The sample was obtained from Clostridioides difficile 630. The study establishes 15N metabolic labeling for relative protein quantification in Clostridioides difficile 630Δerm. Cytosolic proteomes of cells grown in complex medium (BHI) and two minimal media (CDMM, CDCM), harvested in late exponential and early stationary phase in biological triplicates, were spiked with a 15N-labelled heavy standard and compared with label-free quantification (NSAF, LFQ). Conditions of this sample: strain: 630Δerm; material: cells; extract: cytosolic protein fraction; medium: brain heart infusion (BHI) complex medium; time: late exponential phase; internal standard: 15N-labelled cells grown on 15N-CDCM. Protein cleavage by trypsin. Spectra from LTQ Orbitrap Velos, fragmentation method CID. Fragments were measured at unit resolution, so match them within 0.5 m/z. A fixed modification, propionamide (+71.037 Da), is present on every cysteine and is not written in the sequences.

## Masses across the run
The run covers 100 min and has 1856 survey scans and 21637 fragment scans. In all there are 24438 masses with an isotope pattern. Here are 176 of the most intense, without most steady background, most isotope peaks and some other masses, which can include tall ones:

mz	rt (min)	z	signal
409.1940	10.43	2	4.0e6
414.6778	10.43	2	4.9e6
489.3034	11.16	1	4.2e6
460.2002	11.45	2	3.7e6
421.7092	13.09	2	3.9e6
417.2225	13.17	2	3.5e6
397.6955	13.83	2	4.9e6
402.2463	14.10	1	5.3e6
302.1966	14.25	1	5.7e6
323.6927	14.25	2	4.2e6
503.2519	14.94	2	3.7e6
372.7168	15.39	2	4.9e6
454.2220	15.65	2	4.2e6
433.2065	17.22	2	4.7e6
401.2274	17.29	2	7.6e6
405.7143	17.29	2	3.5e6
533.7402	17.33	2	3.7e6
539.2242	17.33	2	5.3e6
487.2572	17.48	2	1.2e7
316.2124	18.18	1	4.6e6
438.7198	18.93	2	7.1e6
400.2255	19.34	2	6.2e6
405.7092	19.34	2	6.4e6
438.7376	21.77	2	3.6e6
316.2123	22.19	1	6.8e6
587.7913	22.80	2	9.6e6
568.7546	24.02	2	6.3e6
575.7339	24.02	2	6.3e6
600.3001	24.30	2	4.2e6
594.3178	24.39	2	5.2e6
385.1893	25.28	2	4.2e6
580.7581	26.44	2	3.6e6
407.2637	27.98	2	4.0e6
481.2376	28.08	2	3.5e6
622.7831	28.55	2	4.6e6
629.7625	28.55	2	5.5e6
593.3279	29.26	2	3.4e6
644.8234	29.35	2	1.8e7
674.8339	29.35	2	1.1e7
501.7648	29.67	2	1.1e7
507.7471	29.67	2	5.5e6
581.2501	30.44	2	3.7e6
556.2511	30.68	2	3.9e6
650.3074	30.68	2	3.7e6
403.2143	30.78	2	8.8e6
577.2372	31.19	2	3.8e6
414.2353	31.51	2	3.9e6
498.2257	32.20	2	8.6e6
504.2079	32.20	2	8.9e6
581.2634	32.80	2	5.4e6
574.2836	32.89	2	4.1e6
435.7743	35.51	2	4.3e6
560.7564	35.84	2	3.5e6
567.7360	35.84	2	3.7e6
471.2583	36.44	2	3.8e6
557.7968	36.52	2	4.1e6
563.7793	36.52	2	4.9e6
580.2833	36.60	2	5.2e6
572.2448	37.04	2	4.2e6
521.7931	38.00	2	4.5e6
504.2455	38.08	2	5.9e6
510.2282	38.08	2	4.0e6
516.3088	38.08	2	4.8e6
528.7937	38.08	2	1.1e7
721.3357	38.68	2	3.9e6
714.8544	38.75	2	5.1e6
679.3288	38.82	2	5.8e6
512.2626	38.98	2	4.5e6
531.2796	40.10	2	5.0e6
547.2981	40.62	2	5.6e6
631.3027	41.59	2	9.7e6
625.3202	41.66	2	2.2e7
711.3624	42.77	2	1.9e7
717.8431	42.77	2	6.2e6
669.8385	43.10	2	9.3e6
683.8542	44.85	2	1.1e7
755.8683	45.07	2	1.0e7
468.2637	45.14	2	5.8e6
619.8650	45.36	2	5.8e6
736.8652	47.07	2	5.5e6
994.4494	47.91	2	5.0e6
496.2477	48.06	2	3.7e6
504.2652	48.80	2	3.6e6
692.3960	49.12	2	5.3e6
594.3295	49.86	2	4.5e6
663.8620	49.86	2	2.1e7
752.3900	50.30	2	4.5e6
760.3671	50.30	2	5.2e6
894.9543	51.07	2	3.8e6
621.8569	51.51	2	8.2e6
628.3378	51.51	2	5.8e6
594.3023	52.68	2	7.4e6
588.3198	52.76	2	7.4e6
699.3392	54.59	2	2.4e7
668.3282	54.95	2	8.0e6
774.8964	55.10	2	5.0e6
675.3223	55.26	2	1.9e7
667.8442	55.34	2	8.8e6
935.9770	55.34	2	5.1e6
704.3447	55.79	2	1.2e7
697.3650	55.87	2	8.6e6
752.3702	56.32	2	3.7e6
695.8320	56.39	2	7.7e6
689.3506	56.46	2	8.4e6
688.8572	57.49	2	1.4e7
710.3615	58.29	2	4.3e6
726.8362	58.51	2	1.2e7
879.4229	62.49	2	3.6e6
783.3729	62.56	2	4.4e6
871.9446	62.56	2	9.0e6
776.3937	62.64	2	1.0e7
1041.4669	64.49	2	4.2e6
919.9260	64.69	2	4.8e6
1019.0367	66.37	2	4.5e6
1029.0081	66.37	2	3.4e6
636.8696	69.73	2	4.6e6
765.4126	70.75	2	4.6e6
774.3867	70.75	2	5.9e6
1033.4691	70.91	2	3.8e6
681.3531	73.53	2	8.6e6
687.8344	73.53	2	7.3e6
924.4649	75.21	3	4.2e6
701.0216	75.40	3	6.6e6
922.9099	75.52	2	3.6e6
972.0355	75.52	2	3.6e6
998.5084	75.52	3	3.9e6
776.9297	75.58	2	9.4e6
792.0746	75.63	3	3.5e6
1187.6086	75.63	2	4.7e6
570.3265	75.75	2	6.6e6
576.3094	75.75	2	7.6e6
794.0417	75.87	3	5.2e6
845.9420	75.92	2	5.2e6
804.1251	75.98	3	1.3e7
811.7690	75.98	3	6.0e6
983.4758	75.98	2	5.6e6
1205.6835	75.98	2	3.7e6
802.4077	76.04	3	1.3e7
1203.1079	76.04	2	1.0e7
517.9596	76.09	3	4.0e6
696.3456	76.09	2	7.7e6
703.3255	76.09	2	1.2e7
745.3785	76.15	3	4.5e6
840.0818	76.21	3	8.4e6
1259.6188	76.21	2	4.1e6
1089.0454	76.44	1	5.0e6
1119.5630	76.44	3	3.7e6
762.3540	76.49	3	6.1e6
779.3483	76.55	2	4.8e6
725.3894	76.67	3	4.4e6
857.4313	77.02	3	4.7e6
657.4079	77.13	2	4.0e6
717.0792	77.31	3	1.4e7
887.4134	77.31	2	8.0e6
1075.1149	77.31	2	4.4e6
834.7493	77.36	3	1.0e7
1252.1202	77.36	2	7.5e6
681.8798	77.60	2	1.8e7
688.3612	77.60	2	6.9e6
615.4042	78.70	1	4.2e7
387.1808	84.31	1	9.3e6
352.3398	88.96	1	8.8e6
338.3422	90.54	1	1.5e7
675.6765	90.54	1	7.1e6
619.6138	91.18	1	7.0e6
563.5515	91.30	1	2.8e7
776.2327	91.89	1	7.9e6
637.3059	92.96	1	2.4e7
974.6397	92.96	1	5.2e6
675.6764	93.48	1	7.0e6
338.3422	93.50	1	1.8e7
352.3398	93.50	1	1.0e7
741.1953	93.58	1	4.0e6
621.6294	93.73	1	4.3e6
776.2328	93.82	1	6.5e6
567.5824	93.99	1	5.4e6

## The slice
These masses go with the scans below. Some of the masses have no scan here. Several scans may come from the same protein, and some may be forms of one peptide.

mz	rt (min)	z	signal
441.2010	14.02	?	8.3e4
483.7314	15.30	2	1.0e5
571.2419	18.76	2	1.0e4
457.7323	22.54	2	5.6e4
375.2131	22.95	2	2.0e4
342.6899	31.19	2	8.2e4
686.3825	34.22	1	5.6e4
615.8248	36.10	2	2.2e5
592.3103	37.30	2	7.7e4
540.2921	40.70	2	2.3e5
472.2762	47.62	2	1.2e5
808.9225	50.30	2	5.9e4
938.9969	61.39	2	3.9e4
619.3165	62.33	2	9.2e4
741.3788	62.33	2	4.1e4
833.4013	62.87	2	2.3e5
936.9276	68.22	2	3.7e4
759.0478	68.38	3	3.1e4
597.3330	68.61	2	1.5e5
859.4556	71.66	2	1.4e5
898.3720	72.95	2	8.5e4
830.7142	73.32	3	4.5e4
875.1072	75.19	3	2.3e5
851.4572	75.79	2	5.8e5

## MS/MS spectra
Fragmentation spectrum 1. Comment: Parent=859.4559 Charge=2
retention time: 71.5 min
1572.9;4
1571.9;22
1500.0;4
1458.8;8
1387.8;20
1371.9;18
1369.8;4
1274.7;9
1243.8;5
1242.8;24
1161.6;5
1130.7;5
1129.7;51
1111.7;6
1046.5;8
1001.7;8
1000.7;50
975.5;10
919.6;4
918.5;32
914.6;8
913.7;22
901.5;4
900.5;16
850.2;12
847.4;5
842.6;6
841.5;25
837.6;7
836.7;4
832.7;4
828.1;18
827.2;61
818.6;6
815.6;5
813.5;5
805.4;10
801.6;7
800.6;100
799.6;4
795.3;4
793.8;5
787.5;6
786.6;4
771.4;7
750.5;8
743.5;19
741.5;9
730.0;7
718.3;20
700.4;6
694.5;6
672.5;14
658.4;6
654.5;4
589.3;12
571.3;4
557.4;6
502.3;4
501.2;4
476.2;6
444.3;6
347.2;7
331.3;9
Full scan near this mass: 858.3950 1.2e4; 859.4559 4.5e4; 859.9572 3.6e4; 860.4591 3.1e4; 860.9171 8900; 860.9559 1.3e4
ID: M[Oxidation]AQELESLGADIIAIK
Reliability: 99%
Source protein: Pyruvate carboxylase (pycA, Q18CA4)
What each peak is:
m/z 331.3: y3
m/z 347.2: b3
m/z 444.3: y4
m/z 476.2: b4
m/z 557.4: y5
m/z 571.3: b5-H2O
m/z 589.3: b5
m/z 654.5: y6-H2O
m/z 672.5: y6
m/z 700.4: b6-H2O
m/z 718.3: b6
m/z 741.5: y14-H2O^2+
m/z 743.5: y7
m/z 750.5: y14^2+
m/z 787.5: b7-H2O
m/z 800.6: y8
m/z 801.6: y8 iso1
m/z 805.4: b7
m/z 900.5: b8-H2O
m/z 913.7: y9
m/z 914.6: y9 iso1
m/z 918.5: b8
m/z 919.6: b8 iso1
m/z 975.5: b9
m/z 1000.7: y10
m/z 1001.7: y10 iso1
m/z 1046.5: b10
m/z 1111.7: y11-H2O
m/z 1129.7: y11
m/z 1130.7: y11 iso1
m/z 1161.6: b11
m/z 1242.8: y12
m/z 1243.8: y12 iso1
m/z 1274.7: b12
m/z 1369.8: b13-H2O
m/z 1371.9: y13
m/z 1387.8: b13
m/z 1458.8: b14
m/z 1500.0: y14
m/z 1571.9: b15
m/z 1572.9: b15 iso1

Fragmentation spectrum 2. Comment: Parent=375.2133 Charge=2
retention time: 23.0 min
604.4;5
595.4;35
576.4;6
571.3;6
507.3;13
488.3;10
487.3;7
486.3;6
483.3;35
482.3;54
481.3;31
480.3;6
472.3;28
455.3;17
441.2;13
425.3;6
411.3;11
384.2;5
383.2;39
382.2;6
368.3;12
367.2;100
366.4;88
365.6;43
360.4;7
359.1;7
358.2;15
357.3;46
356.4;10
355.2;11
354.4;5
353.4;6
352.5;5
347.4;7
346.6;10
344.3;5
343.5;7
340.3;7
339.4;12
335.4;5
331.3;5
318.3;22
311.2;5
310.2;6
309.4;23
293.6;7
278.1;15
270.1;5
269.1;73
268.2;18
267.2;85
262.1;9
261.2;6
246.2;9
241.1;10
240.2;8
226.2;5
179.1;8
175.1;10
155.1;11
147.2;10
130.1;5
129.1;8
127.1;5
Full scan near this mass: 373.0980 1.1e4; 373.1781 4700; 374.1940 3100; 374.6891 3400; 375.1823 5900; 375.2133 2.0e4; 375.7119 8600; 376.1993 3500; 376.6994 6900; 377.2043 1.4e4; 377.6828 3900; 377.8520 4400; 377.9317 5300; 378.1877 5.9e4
ID: GPIAYTK
Reliability: 95%
Source protein: ATP synthase subunit alpha (atpA, Q180W8)
What each peak is:
m/z 127.1: a2
m/z 129.1: y1-H2O
m/z 147.2: y1
m/z 155.1: b2
m/z 240.2: a3
m/z 268.2: b3
m/z 339.4: b4
m/z 366.4: p-H2O^2+
m/z 411.3: y3
m/z 482.3: y4
m/z 595.4: y5

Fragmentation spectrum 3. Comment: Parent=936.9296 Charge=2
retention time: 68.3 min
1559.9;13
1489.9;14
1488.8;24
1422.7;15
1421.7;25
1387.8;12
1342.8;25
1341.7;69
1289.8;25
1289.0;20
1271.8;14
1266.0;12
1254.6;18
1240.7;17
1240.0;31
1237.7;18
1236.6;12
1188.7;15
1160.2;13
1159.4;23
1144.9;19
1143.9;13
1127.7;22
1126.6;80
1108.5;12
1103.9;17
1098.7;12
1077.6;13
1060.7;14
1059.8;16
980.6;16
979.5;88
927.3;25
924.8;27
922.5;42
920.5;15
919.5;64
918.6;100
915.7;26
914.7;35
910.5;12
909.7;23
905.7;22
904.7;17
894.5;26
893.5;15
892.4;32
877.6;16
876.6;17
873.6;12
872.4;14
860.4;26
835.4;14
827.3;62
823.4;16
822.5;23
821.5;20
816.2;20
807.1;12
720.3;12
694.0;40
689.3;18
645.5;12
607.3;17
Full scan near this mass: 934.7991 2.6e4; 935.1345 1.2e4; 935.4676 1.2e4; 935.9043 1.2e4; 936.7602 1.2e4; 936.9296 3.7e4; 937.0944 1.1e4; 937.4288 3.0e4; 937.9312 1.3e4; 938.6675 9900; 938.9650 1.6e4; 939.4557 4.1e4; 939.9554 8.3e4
ID: ELAAFSQFGSDLDEDTK
Reliability: 99%
Source protein: ATP synthase subunit alpha (atpA, Q180W8)
What each peak is:
m/z 607.3: y5
m/z 720.3: y6
m/z 816.2: y15^2+
m/z 835.4: y7
m/z 876.6: b8-H2O
m/z 894.5: b8
m/z 922.5: y8
m/z 979.5: y9
m/z 980.6: y9 iso1
m/z 1126.6: y10
m/z 1127.7: y10 iso1
m/z 1236.6: y11-H2O
m/z 1254.6: y11
m/z 1341.7: y12
m/z 1342.8: y12 iso1
m/z 1488.8: y13
m/z 1489.9: y13 iso1
m/z 1559.9: y14

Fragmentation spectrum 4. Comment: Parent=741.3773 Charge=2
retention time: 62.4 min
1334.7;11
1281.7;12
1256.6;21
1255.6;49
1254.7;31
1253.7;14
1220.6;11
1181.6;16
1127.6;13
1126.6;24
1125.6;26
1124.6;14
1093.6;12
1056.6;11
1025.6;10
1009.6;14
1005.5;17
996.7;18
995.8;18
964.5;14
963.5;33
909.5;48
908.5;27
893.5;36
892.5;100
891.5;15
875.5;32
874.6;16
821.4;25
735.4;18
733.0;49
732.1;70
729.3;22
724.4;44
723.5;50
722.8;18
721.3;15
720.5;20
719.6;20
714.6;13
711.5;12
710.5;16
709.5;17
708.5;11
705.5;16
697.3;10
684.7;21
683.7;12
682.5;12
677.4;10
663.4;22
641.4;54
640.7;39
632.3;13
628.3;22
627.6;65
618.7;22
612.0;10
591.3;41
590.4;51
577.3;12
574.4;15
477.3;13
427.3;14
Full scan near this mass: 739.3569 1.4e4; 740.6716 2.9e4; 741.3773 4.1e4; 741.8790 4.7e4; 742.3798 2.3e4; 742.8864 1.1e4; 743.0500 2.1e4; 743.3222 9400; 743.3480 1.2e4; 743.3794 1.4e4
ID: IIEYAPAFSLDDK
Reliability: 99%
Source protein: Pyruvate carboxylase (pycA, Q18CA4)
What each peak is:
m/z 577.3: y5
m/z 590.4: b5
m/z 724.4: y6
m/z 732.1: p-H2O^2+
m/z 875.5: y8-NH3
m/z 892.5: y8
m/z 893.5: y8 iso1
m/z 963.5: y9
m/z 964.5: y9 iso1
m/z 1126.6: y10
m/z 1127.6: y10 iso1
m/z 1220.6: b11
m/z 1255.6: y11
m/z 1256.6: y11 iso1

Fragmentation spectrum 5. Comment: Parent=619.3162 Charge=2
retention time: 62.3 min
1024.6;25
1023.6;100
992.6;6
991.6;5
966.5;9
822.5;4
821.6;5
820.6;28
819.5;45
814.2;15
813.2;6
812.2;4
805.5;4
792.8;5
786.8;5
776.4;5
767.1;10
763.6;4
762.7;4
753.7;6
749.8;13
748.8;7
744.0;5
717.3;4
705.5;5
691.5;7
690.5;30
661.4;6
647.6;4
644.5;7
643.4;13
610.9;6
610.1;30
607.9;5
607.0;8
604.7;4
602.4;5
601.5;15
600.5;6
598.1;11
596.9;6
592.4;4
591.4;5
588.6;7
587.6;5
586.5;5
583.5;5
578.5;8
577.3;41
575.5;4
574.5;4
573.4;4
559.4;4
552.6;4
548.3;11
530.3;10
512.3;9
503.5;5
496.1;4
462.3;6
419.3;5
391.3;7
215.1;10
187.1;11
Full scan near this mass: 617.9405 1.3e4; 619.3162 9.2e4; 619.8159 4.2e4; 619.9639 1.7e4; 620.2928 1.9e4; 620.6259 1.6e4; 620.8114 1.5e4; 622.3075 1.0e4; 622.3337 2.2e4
ID: TIGFELN[Deamidated]GMVR
Reliability: 99%
Source protein: Pyruvate carboxylase (pycA, Q18CA4)
What each peak is:
m/z 187.1: a2
m/z 215.1: b2
m/z 391.3: a4
m/z 419.3: b4
m/z 462.3: y4
m/z 512.3: y9^2+
m/z 530.3: b5-H2O
m/z 548.3: b5
m/z 559.4: y5-H2O
m/z 577.3: y5
m/z 578.5: y5 iso1
m/z 610.1: p-H2O^2+
m/z 643.4: b6-H2O
m/z 644.5: b6-H2O iso1
m/z 661.4: b6
m/z 690.5: y6
m/z 691.5: y6 iso1
m/z 776.4: b7
m/z 819.5: y7
m/z 820.6: y7 iso1
m/z 966.5: y8
m/z 1023.6: y9
m/z 1024.6: y9 iso1

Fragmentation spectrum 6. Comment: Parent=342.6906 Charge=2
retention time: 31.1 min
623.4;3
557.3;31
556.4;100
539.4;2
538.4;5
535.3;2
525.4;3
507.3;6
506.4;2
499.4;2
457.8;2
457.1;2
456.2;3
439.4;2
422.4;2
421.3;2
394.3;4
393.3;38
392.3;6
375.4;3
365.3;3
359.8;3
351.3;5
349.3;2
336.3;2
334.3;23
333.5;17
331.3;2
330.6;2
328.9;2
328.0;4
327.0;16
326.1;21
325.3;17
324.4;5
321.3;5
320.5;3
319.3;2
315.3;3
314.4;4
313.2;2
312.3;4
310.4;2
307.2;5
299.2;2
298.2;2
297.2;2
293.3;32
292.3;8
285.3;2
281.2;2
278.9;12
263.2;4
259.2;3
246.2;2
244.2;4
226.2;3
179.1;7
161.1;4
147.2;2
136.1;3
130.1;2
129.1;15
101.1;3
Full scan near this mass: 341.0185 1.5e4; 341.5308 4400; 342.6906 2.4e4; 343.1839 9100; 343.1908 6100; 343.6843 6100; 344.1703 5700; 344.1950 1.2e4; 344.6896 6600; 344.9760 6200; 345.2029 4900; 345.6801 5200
ID: no peptide assigned

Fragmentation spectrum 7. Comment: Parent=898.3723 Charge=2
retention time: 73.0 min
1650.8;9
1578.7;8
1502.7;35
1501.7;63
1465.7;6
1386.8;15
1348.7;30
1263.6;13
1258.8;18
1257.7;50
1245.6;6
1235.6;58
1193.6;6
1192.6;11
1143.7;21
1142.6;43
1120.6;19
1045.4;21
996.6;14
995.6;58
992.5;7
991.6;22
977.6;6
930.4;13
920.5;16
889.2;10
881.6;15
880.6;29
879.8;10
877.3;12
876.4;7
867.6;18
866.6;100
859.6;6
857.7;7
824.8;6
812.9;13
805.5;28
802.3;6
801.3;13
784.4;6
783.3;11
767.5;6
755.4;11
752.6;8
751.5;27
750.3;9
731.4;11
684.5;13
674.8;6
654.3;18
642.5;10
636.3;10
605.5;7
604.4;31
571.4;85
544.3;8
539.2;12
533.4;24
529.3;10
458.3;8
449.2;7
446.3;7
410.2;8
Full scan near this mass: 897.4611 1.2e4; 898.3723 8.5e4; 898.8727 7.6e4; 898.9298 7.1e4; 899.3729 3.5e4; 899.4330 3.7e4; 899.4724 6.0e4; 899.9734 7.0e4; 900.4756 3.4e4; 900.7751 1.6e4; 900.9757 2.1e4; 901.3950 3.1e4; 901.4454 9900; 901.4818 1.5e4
ID: FM[Oxidation]DEDFEDFASDIAK
Reliability: 99%
Source protein: MrfA-like Zn-binding domain-containing protein (CD630_31500, Q184Z0)
What each peak is:
m/z 410.2: b3
m/z 446.3: y4
m/z 533.4: y5
m/z 539.2: b4
m/z 604.4: y6
m/z 605.5: y6 iso1
m/z 636.3: b5-H2O
m/z 654.3: b5
m/z 751.5: y7
m/z 752.6: y7 iso1
m/z 783.3: b6-H2O
m/z 784.4: b6-H2O iso1
m/z 801.3: b6
m/z 802.3: b6 iso1
m/z 824.8: y14^2+
m/z 866.6: y8
m/z 867.6: y8 iso1
m/z 930.4: b7
m/z 977.6: y9-H2O
m/z 995.6: y9
m/z 996.6: y9 iso1
m/z 1045.4: b8
m/z 1142.6: y10
m/z 1143.7: y10 iso1
m/z 1192.6: b9
m/z 1193.6: b9 iso1
m/z 1245.6: b10-H2O
m/z 1257.7: y11
m/z 1258.8: y11 iso1
m/z 1263.6: b10
m/z 1386.8: y12
m/z 1465.7: b12
m/z 1501.7: y13
m/z 1502.7: y13 iso1
m/z 1578.7: b13

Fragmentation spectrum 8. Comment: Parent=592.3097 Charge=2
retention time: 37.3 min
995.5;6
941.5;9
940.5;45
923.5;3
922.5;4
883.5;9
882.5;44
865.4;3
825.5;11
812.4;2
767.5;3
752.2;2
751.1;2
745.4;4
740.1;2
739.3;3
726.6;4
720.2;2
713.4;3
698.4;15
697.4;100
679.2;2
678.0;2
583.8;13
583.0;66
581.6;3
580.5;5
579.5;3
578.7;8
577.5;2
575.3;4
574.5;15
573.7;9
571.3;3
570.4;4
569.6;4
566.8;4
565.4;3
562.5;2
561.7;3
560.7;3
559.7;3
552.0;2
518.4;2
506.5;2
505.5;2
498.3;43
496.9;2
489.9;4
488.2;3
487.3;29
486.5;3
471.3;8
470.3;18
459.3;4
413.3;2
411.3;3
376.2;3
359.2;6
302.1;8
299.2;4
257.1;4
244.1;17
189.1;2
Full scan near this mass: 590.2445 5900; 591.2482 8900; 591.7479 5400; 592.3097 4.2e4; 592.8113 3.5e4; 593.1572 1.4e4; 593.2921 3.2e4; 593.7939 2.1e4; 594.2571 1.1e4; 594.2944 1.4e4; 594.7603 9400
ID: GMIGQPEGGIPK
Reliability: 99%
Source protein: Pyruvate carboxylase (pycA, Q18CA4)
What each peak is:
m/z 189.1: b2
m/z 244.1: y2
m/z 302.1: b3
m/z 359.2: b4
m/z 470.3: b5-NH3
m/z 471.3: y5
m/z 487.3: b5
m/z 488.2: b5 iso1
m/z 498.3: y10^2+
m/z 583.0: p-H2O^2+
m/z 697.4: y7
m/z 698.4: y7 iso1
m/z 713.4: b7
m/z 825.5: y8
m/z 865.4: y9-NH3
m/z 882.5: y9
m/z 883.5: y9 iso1
m/z 922.5: b10-H2O
m/z 940.5: b10
m/z 941.5: b10 iso1
m/z 995.5: y10

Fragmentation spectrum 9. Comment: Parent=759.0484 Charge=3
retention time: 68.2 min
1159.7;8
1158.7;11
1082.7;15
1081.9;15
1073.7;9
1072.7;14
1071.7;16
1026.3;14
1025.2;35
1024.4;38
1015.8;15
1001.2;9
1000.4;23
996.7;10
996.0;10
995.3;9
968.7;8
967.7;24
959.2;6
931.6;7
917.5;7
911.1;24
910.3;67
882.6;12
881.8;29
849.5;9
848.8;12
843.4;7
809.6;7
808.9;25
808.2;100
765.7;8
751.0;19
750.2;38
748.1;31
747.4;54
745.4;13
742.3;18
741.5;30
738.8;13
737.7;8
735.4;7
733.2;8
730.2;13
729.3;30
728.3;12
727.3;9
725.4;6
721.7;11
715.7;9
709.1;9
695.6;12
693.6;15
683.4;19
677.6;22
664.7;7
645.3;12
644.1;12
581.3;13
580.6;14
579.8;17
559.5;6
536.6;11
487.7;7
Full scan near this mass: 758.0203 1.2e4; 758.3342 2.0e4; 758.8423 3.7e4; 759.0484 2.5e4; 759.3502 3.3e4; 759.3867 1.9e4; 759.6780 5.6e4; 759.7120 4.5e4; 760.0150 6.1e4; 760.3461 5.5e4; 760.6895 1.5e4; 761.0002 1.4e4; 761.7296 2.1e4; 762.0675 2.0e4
ID: LDGGNGFTGANISPHYDSLLVK
Reliability: 99%
Source protein: Pyruvate carboxylase (pycA, Q18CA4)
What each peak is:
m/z 487.7: y8^2+
m/z 693.6: y12^2+
m/z 729.3: y13^2+
m/z 745.4: b8-NH3
m/z 808.2: y15^2+
m/z 881.8: y16^2+
m/z 910.3: y17^2+
m/z 959.2: b19^2+
m/z 996.0: y19^2+
m/z 1024.4: y20^2+
m/z 1071.7: y9
m/z 1081.9: y21^2+
m/z 1158.7: y10
m/z 1159.7: y10 iso1

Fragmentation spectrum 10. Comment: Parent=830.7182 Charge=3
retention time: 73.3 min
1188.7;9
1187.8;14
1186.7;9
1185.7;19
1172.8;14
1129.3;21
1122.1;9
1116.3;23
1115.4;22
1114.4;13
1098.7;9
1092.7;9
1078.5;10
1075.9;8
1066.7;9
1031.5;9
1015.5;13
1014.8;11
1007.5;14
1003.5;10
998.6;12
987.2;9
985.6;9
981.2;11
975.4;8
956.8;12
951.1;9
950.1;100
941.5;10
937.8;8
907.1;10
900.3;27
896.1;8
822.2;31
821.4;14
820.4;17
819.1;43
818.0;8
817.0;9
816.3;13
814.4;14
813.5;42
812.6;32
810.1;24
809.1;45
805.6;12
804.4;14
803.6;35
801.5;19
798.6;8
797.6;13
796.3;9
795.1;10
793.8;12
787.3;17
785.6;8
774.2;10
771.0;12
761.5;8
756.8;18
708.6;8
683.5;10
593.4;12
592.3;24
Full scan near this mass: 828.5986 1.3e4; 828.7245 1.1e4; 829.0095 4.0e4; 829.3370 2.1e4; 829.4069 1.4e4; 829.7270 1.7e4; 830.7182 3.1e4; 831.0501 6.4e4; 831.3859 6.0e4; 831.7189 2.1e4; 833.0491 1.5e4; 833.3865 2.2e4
ID: TNDFTIEEQNLSDYDIPNFSK
Reliability: 99%
Source protein: MrfA-like Zn-binding domain-containing protein (CD630_31500, Q184Z0)
What each peak is:
m/z 592.3: y5
m/z 771.0: y13^2+
m/z 804.4: b7-NH3
m/z 820.4: y7
m/z 950.1: b16^2+
m/z 1078.5: b9
m/z 1172.8: b20^2+

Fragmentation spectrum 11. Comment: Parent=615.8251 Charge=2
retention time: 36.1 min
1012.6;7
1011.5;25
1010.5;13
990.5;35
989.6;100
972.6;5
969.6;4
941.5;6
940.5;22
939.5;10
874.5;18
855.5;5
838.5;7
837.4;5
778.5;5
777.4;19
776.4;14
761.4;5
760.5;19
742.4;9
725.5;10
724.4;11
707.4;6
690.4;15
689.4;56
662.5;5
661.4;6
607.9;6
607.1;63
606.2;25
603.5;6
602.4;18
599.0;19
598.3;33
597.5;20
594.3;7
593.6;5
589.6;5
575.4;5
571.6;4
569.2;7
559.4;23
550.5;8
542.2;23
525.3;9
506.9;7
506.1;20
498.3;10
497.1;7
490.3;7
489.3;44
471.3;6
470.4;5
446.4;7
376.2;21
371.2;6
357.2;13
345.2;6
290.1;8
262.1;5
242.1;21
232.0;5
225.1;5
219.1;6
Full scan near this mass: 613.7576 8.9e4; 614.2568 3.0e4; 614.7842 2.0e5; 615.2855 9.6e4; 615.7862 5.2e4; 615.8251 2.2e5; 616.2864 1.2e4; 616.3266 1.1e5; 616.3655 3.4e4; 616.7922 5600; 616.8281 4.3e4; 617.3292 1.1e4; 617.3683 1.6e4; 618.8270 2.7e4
ID: IQDNASILNSR
Reliability: 99%
Source protein: MrfA-like Zn-binding domain-containing protein (CD630_31500, Q184Z0)
What each peak is:
m/z 225.1: b2-NH3
m/z 242.1: b2
m/z 262.1: y2
m/z 345.2: y6^2+
m/z 357.2: b3
m/z 376.2: y3
m/z 489.3: y4
m/z 490.3: y4 iso1
m/z 525.3: b5-NH3
m/z 542.2: b5
m/z 550.5: y10-H2O^2+
m/z 559.4: y10^2+
m/z 602.4: y5
m/z 603.5: y5 iso1
m/z 607.1: p-H2O^2+
m/z 689.4: y6
m/z 690.4: y6 iso1
m/z 724.4: b7-H2O
m/z 742.4: b7
m/z 760.5: y7
m/z 761.4: y7 iso1
m/z 837.4: b8-H2O
m/z 838.5: b8-NH3
m/z 855.5: b8
m/z 874.5: y8
m/z 969.6: b9
m/z 972.6: y9-NH3
m/z 989.6: y9
m/z 990.5: y9 iso1

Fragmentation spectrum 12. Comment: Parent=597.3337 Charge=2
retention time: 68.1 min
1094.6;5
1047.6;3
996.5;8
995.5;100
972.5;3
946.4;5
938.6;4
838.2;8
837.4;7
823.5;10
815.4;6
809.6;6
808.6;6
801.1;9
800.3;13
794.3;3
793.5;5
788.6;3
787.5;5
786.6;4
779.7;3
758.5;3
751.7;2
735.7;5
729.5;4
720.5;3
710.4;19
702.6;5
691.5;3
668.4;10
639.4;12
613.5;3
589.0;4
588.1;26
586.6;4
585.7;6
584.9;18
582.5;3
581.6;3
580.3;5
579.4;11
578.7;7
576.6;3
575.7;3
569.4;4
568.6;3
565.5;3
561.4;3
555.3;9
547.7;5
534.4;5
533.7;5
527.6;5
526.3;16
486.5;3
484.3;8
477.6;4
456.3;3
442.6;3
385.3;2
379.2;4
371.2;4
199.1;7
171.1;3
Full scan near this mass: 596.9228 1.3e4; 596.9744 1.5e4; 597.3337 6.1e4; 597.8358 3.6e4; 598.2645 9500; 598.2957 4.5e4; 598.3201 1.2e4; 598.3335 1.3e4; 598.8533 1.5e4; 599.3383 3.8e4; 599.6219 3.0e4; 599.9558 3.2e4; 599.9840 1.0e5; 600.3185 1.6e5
ID: VVGDLAIFMTK
Reliability: 99%
Source protein: Pyruvate carboxylase (pycA, Q18CA4)
What each peak is:
m/z 171.1: a2
m/z 199.1: b2
m/z 371.2: b4
m/z 379.2: y3
m/z 456.3: a5
m/z 484.3: b5
m/z 526.3: y4
m/z 555.3: b6
m/z 588.1: p-H2O^2+
m/z 639.4: y5
m/z 668.4: b7
m/z 710.4: y6
m/z 815.4: b8
m/z 823.5: y7
m/z 938.6: y8
m/z 946.4: b9
m/z 995.5: y9
m/z 996.5: y9 iso1
m/z 1047.6: b10
m/z 1094.6: y10

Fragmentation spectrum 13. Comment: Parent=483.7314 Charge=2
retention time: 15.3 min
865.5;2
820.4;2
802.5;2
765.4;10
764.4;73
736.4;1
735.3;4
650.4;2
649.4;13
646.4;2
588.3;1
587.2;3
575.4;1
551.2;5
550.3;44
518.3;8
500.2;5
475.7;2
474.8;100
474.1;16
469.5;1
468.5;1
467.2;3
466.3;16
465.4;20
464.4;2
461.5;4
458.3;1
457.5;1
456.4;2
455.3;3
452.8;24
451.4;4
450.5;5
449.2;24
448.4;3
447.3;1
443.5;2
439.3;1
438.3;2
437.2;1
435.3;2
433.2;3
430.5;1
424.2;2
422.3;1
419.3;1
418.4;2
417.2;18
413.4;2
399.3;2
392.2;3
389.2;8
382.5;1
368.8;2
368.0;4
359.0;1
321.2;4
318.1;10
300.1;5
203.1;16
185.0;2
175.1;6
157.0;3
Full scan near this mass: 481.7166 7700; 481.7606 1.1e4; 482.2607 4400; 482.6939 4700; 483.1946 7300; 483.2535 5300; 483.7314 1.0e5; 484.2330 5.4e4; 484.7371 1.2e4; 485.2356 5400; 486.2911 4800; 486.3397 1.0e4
ID: TTDVTGACK
Reliability: 99%
Source protein: Elongation factor Tu (tuf1, Q18CE4)
What each peak is:
m/z 175.1: a2
m/z 203.1: b2
m/z 300.1: b3-H2O
m/z 318.1: b3
m/z 321.2: y2
m/z 389.2: a4
m/z 392.2: y3
m/z 399.3: b4-H2O
m/z 417.2: b4
m/z 433.2: y8^2+
m/z 449.2: y4
m/z 474.8: p-H2O^2+
m/z 500.2: b5-H2O
m/z 518.3: b5
m/z 550.3: y5
m/z 551.2: y5 iso1
m/z 649.4: y6
m/z 650.4: y6 iso1
m/z 764.4: y7
m/z 765.4: y7 iso1
m/z 820.4: b8

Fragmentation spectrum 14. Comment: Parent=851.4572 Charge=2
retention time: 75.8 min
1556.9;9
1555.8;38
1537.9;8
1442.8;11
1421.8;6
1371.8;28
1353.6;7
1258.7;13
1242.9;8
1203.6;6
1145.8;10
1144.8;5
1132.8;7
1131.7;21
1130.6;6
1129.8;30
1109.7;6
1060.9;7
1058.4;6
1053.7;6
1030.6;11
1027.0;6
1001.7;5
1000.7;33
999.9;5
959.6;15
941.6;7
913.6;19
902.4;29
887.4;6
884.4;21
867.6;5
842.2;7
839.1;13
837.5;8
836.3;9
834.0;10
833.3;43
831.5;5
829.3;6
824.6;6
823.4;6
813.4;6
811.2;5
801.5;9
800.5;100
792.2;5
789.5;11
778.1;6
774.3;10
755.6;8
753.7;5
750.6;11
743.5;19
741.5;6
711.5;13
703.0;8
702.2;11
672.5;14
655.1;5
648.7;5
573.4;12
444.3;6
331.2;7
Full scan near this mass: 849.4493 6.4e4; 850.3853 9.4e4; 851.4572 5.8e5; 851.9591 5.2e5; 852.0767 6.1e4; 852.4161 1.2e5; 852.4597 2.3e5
Relative to scan 1, the neutral mass is about 16.00 Da lighter. Shared peaks include that scan's y6, y7, y8, y9, y10, y11, y12 and y14^2+. Moved by the same mass: that scan's b5 to 573.4, b6 to 702.2, b7 to 789.5, b8 to 902.4, b9 to 959.6.
ID: MAQELESLGADIIAIK
Reliability: 99%
Source protein: Pyruvate carboxylase (pycA, Q18CA4)
What each peak is:
m/z 444.3: y4
m/z 573.4: b5
m/z 672.5: y6
m/z 702.2: b6
m/z 743.5: y7
m/z 750.6: y14^2+
m/z 789.5: b7
m/z 800.5: y8
m/z 801.5: y8 iso1
m/z 884.4: b8-H2O
m/z 902.4: b8
m/z 913.6: y9
m/z 941.6: b9-H2O
m/z 959.6: b9
m/z 1000.7: y10
m/z 1001.7: y10 iso1
m/z 1030.6: b10
m/z 1129.8: y11
m/z 1145.8: b11
m/z 1242.9: y12
m/z 1258.7: b12
m/z 1371.8: b13 or y13
m/z 1442.8: b14
m/z 1537.9: b15-H2O
m/z 1555.8: b15
m/z 1556.9: b15 iso1

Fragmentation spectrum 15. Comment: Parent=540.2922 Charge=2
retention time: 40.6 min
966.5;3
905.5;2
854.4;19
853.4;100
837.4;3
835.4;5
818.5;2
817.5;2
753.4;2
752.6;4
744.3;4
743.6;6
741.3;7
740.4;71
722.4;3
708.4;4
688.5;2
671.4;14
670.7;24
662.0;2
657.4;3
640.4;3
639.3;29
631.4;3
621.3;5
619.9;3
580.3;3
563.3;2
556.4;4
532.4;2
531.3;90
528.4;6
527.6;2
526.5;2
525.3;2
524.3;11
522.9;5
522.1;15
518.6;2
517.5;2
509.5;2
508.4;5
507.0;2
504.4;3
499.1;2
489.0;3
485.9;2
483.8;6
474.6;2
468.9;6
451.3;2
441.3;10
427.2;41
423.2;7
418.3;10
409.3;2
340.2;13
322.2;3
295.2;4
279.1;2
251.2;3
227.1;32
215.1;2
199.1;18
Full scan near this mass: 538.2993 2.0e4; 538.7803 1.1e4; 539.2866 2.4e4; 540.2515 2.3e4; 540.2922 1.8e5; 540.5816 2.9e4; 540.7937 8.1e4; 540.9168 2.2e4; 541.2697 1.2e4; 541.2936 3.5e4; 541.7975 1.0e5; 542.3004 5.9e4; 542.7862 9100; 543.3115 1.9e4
ID: LLLTDTTM[Oxidation]R
Reliability: 99%
Source protein: Pyruvate carboxylase (pycA, Q18CA4)
What each peak is:
m/z 199.1: a2
m/z 227.1: b2
m/z 340.2: b3
m/z 418.3: y7-H2O^2+
m/z 423.2: y3
m/z 427.2: y7^2+
m/z 441.3: b4
m/z 483.8: y8^2+
m/z 524.3: y4
m/z 525.3: y4 iso1
m/z 528.4: a5
m/z 531.3: p-H2O^2+
m/z 556.4: b5
m/z 621.3: y5-H2O
m/z 639.3: y5
m/z 640.4: y5 iso1
m/z 657.4: b6
m/z 722.4: y6-H2O
m/z 740.4: y6
m/z 741.3: y6 iso1
m/z 835.4: y7-H2O
m/z 853.4: y7
m/z 854.4: y7 iso1
m/z 905.5: b8
m/z 966.5: y8

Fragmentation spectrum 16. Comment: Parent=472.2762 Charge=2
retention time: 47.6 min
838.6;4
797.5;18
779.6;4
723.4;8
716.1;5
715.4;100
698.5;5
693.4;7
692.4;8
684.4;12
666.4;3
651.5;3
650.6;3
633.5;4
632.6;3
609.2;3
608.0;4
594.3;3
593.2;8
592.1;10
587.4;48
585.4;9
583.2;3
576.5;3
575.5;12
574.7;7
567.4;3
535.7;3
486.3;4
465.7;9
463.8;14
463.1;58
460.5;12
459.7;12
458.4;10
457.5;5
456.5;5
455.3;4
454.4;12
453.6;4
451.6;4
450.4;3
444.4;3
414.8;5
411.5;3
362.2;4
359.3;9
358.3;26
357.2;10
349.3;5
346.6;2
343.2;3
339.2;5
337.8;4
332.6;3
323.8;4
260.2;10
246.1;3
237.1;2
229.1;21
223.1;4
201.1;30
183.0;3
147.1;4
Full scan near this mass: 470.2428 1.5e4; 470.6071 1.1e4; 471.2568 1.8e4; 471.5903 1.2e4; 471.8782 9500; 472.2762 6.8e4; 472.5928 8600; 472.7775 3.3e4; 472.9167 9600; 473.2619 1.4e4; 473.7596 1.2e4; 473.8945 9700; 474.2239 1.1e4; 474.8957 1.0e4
ID: DLQEVVLK
Reliability: 99%
Source protein: Pyruvate carboxylase (pycA, Q18CA4)
What each peak is:
m/z 147.1: y1
m/z 201.1: a2
m/z 229.1: b2
m/z 260.2: y2
m/z 339.2: b3-H2O
m/z 357.2: b3
m/z 358.3: y6^2+
m/z 359.3: y3
m/z 458.4: y4
m/z 463.1: p-H2O^2+
m/z 486.3: b4
m/z 567.4: b5-H2O
m/z 585.4: b5
m/z 587.4: y5
m/z 666.4: b6-H2O
m/z 684.4: b6
m/z 698.5: y6-NH3
m/z 715.4: y6
m/z 797.5: b7

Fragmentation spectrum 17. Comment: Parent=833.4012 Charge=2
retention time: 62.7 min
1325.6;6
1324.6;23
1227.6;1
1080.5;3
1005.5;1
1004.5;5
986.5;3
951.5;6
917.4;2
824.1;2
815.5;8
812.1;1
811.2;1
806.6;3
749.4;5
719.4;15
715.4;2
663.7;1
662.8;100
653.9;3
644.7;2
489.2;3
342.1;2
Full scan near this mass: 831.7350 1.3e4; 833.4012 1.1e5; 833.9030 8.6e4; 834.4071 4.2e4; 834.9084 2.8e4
ID: DLLPFEDSSPSTTTR
Reliability: 99%
Source protein: MrfA-like Zn-binding domain-containing protein (CD630_31500, Q184Z0)
What each peak is:
m/z 342.1: b3
m/z 653.9: y12-H2O^2+
m/z 662.8: y12^2+
m/z 715.4: b6
m/z 719.4: y13^2+
m/z 749.4: y7
m/z 917.4: b8
m/z 951.5: y9
m/z 986.5: b9-H2O
m/z 1004.5: b9
m/z 1005.5: b9 iso1
m/z 1080.5: y10
m/z 1227.6: y11
m/z 1324.6: y12
m/z 1325.6: y12 iso1

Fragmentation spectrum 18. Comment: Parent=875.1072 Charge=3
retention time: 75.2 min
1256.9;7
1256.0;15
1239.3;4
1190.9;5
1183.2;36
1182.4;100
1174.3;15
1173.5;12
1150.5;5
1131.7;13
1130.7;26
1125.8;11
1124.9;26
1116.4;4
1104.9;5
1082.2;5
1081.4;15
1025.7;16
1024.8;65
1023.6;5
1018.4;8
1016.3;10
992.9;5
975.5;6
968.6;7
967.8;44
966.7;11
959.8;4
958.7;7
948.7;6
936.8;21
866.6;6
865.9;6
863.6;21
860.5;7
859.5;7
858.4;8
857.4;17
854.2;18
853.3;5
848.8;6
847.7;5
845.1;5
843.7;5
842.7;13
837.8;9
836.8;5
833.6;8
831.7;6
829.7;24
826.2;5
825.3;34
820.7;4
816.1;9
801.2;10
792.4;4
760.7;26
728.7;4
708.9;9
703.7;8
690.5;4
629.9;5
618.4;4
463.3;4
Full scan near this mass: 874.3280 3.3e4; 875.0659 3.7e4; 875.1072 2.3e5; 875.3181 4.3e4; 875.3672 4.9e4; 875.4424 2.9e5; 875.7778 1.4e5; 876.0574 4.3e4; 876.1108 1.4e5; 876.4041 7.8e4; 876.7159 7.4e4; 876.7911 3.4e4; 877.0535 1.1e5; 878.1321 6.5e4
ID: IFDSLNWVENM[Oxidation]KPSINTALETGK
Reliability: 99%
Source protein: Pyruvate carboxylase (pycA, Q18CA4)
What each peak is:
m/z 463.3: b4
m/z 618.4: y6
m/z 629.9: y12^2+
m/z 690.5: b6
m/z 760.7: y14^2+
m/z 816.1: y15-H2O^2+
m/z 825.3: y15^2+
m/z 833.6: y8
m/z 967.8: y17^2+
m/z 975.5: b8
m/z 1024.8: y18^2+
m/z 1081.4: y19^2+
m/z 1124.9: y20^2+
m/z 1130.7: y11
m/z 1131.7: y11 iso1
m/z 1182.4: y21^2+
m/z 1239.3: b22^2+
m/z 1256.0: y22^2+

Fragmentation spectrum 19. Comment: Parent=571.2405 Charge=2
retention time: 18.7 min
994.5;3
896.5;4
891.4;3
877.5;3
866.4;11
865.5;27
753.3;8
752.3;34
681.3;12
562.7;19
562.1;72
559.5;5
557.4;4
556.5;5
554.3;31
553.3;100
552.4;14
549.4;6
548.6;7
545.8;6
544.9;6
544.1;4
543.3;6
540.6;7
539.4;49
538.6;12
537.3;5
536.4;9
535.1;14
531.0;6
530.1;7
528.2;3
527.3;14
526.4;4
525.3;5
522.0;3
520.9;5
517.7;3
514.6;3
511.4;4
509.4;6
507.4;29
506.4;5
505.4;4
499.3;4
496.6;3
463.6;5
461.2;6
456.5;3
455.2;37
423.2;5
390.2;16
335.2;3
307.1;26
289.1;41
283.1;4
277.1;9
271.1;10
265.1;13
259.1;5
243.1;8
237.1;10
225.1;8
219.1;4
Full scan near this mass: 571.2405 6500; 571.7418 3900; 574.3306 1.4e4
ID: M[Oxidation]ELAEM[Oxidation]EEK
Reliability: 99%
Source protein: Peptide chain release factor 1 (prfA, Q180Y2)
What each peak is:
m/z 277.1: b2
m/z 390.2: b3
m/z 461.2: b4
m/z 552.4: y4
m/z 562.1: p-H2O^2+
m/z 681.3: y5
m/z 752.3: y6
m/z 753.3: y6 iso1
m/z 865.5: y7
m/z 866.4: b7
m/z 994.5: y8

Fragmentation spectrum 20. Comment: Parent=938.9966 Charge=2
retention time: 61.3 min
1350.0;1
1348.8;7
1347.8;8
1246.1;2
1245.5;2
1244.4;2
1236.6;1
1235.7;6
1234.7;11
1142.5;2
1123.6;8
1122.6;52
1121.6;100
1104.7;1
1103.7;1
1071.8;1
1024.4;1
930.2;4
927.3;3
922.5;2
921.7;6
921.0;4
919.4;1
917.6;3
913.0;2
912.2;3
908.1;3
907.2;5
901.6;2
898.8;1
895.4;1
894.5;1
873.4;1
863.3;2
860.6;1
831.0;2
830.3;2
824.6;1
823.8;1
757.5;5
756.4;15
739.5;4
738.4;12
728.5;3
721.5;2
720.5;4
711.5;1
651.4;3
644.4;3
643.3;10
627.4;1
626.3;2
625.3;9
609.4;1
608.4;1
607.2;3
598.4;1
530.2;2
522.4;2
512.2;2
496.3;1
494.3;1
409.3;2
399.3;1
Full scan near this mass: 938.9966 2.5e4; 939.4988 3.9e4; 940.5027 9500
ID: IESSIIIPPYSDTLNSK
Reliability: 90%
Source protein: MrfA-like Zn-binding domain-containing protein (CD630_31500, Q184Z0)
What each peak is:
m/z 512.2: b5-H2O
m/z 530.2: b5
m/z 625.3: b6-H2O
m/z 626.3: b6-H2O iso1
m/z 643.3: b6
m/z 644.4: b6 iso1
m/z 728.5: a7
m/z 738.4: b7-H2O
m/z 739.5: b7-H2O iso1
m/z 756.4: b7
m/z 757.5: b7 iso1
m/z 927.3: y8
m/z 930.2: p-H2O^2+
m/z 1121.6: y10
m/z 1122.6: y10 iso1
m/z 1234.7: y11
m/z 1235.7: y11 iso1
m/z 1347.8: y12
m/z 1348.8: y12 iso1

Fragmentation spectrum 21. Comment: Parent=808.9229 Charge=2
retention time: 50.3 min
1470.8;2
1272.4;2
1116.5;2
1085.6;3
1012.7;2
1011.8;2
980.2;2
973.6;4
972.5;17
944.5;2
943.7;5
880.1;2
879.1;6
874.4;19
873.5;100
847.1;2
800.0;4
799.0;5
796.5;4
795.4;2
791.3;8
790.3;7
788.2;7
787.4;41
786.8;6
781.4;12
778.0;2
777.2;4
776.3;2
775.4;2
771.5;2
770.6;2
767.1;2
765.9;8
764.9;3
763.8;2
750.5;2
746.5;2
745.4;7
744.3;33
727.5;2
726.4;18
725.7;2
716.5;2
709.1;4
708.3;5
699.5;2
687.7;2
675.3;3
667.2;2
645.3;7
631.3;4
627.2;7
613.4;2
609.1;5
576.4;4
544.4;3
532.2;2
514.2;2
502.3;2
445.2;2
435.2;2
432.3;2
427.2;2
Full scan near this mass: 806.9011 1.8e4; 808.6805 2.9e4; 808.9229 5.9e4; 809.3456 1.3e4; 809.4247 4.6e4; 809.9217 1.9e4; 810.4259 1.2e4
ID: EISDSLVPTEQSAIK
Reliability: 99%
Source protein: Methyl-accepting chemotaxis receptor,MCP family (CD630_05380, Q188Y1)
What each peak is:
m/z 427.2: b4-H2O
m/z 445.2: b4
m/z 514.2: b5-H2O
m/z 532.2: b5
m/z 627.2: b6-H2O
m/z 645.3: b6
m/z 675.3: y6
m/z 726.4: b7-H2O
m/z 727.5: b7-H2O iso1
m/z 744.3: b7
m/z 745.4: b7 iso1
m/z 776.3: y7
m/z 873.5: y8
m/z 874.4: y8 iso1
m/z 972.5: y9
m/z 973.6: y9 iso1
m/z 1085.6: y10

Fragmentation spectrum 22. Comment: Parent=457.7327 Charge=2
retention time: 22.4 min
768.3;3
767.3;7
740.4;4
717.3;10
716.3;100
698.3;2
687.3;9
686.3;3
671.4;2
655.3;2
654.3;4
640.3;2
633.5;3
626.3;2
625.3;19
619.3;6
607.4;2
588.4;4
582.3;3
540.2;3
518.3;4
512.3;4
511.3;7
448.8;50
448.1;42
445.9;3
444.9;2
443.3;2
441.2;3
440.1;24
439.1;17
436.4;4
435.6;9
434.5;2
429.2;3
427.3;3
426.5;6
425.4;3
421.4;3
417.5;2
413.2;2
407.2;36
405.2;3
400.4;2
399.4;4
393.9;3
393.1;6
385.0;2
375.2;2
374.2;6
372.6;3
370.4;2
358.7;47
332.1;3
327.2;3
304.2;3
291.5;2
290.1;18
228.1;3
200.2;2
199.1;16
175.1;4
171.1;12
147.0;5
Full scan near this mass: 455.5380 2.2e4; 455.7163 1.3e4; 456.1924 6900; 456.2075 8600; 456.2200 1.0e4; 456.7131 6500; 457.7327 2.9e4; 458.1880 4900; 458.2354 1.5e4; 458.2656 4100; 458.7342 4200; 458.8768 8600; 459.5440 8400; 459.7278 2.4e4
ID: TPPTIDDR
Reliability: 99%
Source protein: MrfA-like Zn-binding domain-containing protein (CD630_31500, Q184Z0)
What each peak is:
m/z 171.1: a2
m/z 175.1: y1
m/z 199.1: b2
m/z 290.1: y2
m/z 358.7: y6^2+
m/z 405.2: y3
m/z 407.2: y7^2+
m/z 448.8: p-H2O^2+
m/z 518.3: y4
m/z 619.3: y5
m/z 625.3: b6
m/z 626.3: b6 iso1
m/z 698.3: y6-H2O
m/z 716.3: y6
m/z 717.3: y6 iso1
m/z 740.4: b7

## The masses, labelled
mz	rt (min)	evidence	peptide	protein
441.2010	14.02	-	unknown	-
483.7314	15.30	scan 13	TTDVTGACK	tuf1
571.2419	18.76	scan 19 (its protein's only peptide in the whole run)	M[Oxidation]ELAEM[Oxidation]EEK	prfA (rests on one peptide)
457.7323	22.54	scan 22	TPPTIDDR	MrfA-like Zn-binding domain-containing protein (Q184Z0)
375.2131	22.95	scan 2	GPIAYTK	atpA
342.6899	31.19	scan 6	unknown	-
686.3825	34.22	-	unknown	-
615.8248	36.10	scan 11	IQDNASILNSR	MrfA-like Zn-binding domain-containing protein (Q184Z0)
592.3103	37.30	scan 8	GMIGQPEGGIPK	pycA
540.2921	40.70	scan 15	LLLTDTTM[Oxidation]R	pycA
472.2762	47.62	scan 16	DLQEVVLK	pycA
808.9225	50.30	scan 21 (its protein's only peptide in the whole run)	EISDSLVPTEQSAIK	Methyl-accepting chemotaxis receptor,MCP family (Q188Y1) (rests on one peptide)
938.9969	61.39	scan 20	IESSIIIPPYSDTLNSK	MrfA-like Zn-binding domain-containing protein (Q184Z0)
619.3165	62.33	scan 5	TIGFELN[Deamidated]GMVR	pycA
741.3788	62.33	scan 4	IIEYAPAFSLDDK	pycA
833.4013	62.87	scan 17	DLLPFEDSSPSTTTR	MrfA-like Zn-binding domain-containing protein (Q184Z0)
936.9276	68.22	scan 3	ELAAFSQFGSDLDEDTK	atpA
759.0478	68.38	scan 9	LDGGNGFTGANISPHYDSLLVK	pycA
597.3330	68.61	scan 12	VVGDLAIFMTK	pycA
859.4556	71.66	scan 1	M[Oxidation]AQELESLGADIIAIK	pycA
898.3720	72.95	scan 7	FM[Oxidation]DEDFEDFASDIAK	MrfA-like Zn-binding domain-containing protein (Q184Z0)
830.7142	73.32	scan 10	TNDFTIEEQNLSDYDIPNFSK	MrfA-like Zn-binding domain-containing protein (Q184Z0)
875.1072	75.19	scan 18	IFDSLNWVENM[Oxidation]KPSINTALETGK	pycA
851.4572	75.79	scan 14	MAQELESLGADIIAIK	pycA

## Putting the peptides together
- Scans 1, 4, 5, 8, 9, 12, 14, 15, 16 and 18: 9 peptides of Pyruvate carboxylase (pycA, Q18CA4). These scans cover residues 242-254, 378-399, 531-539, 644-666, 694-709, 878-888, 915-934 and 1040-1050 of its 1143 residues.
- Scans 2 and 3: 2 peptides of ATP synthase subunit alpha (atpA, Q180W8). These scans cover residues 119-125 and 391-407 of its 500 residues.
- Scans 7, 10, 11, 17, 20 and 22: 6 peptides of MrfA-like Zn-binding domain-containing protein (CD630_31500, Q184Z0). These scans cover residues 64-71, 253-269, 295-309, 324-338, 360-380 and 463-473 of its 637 residues.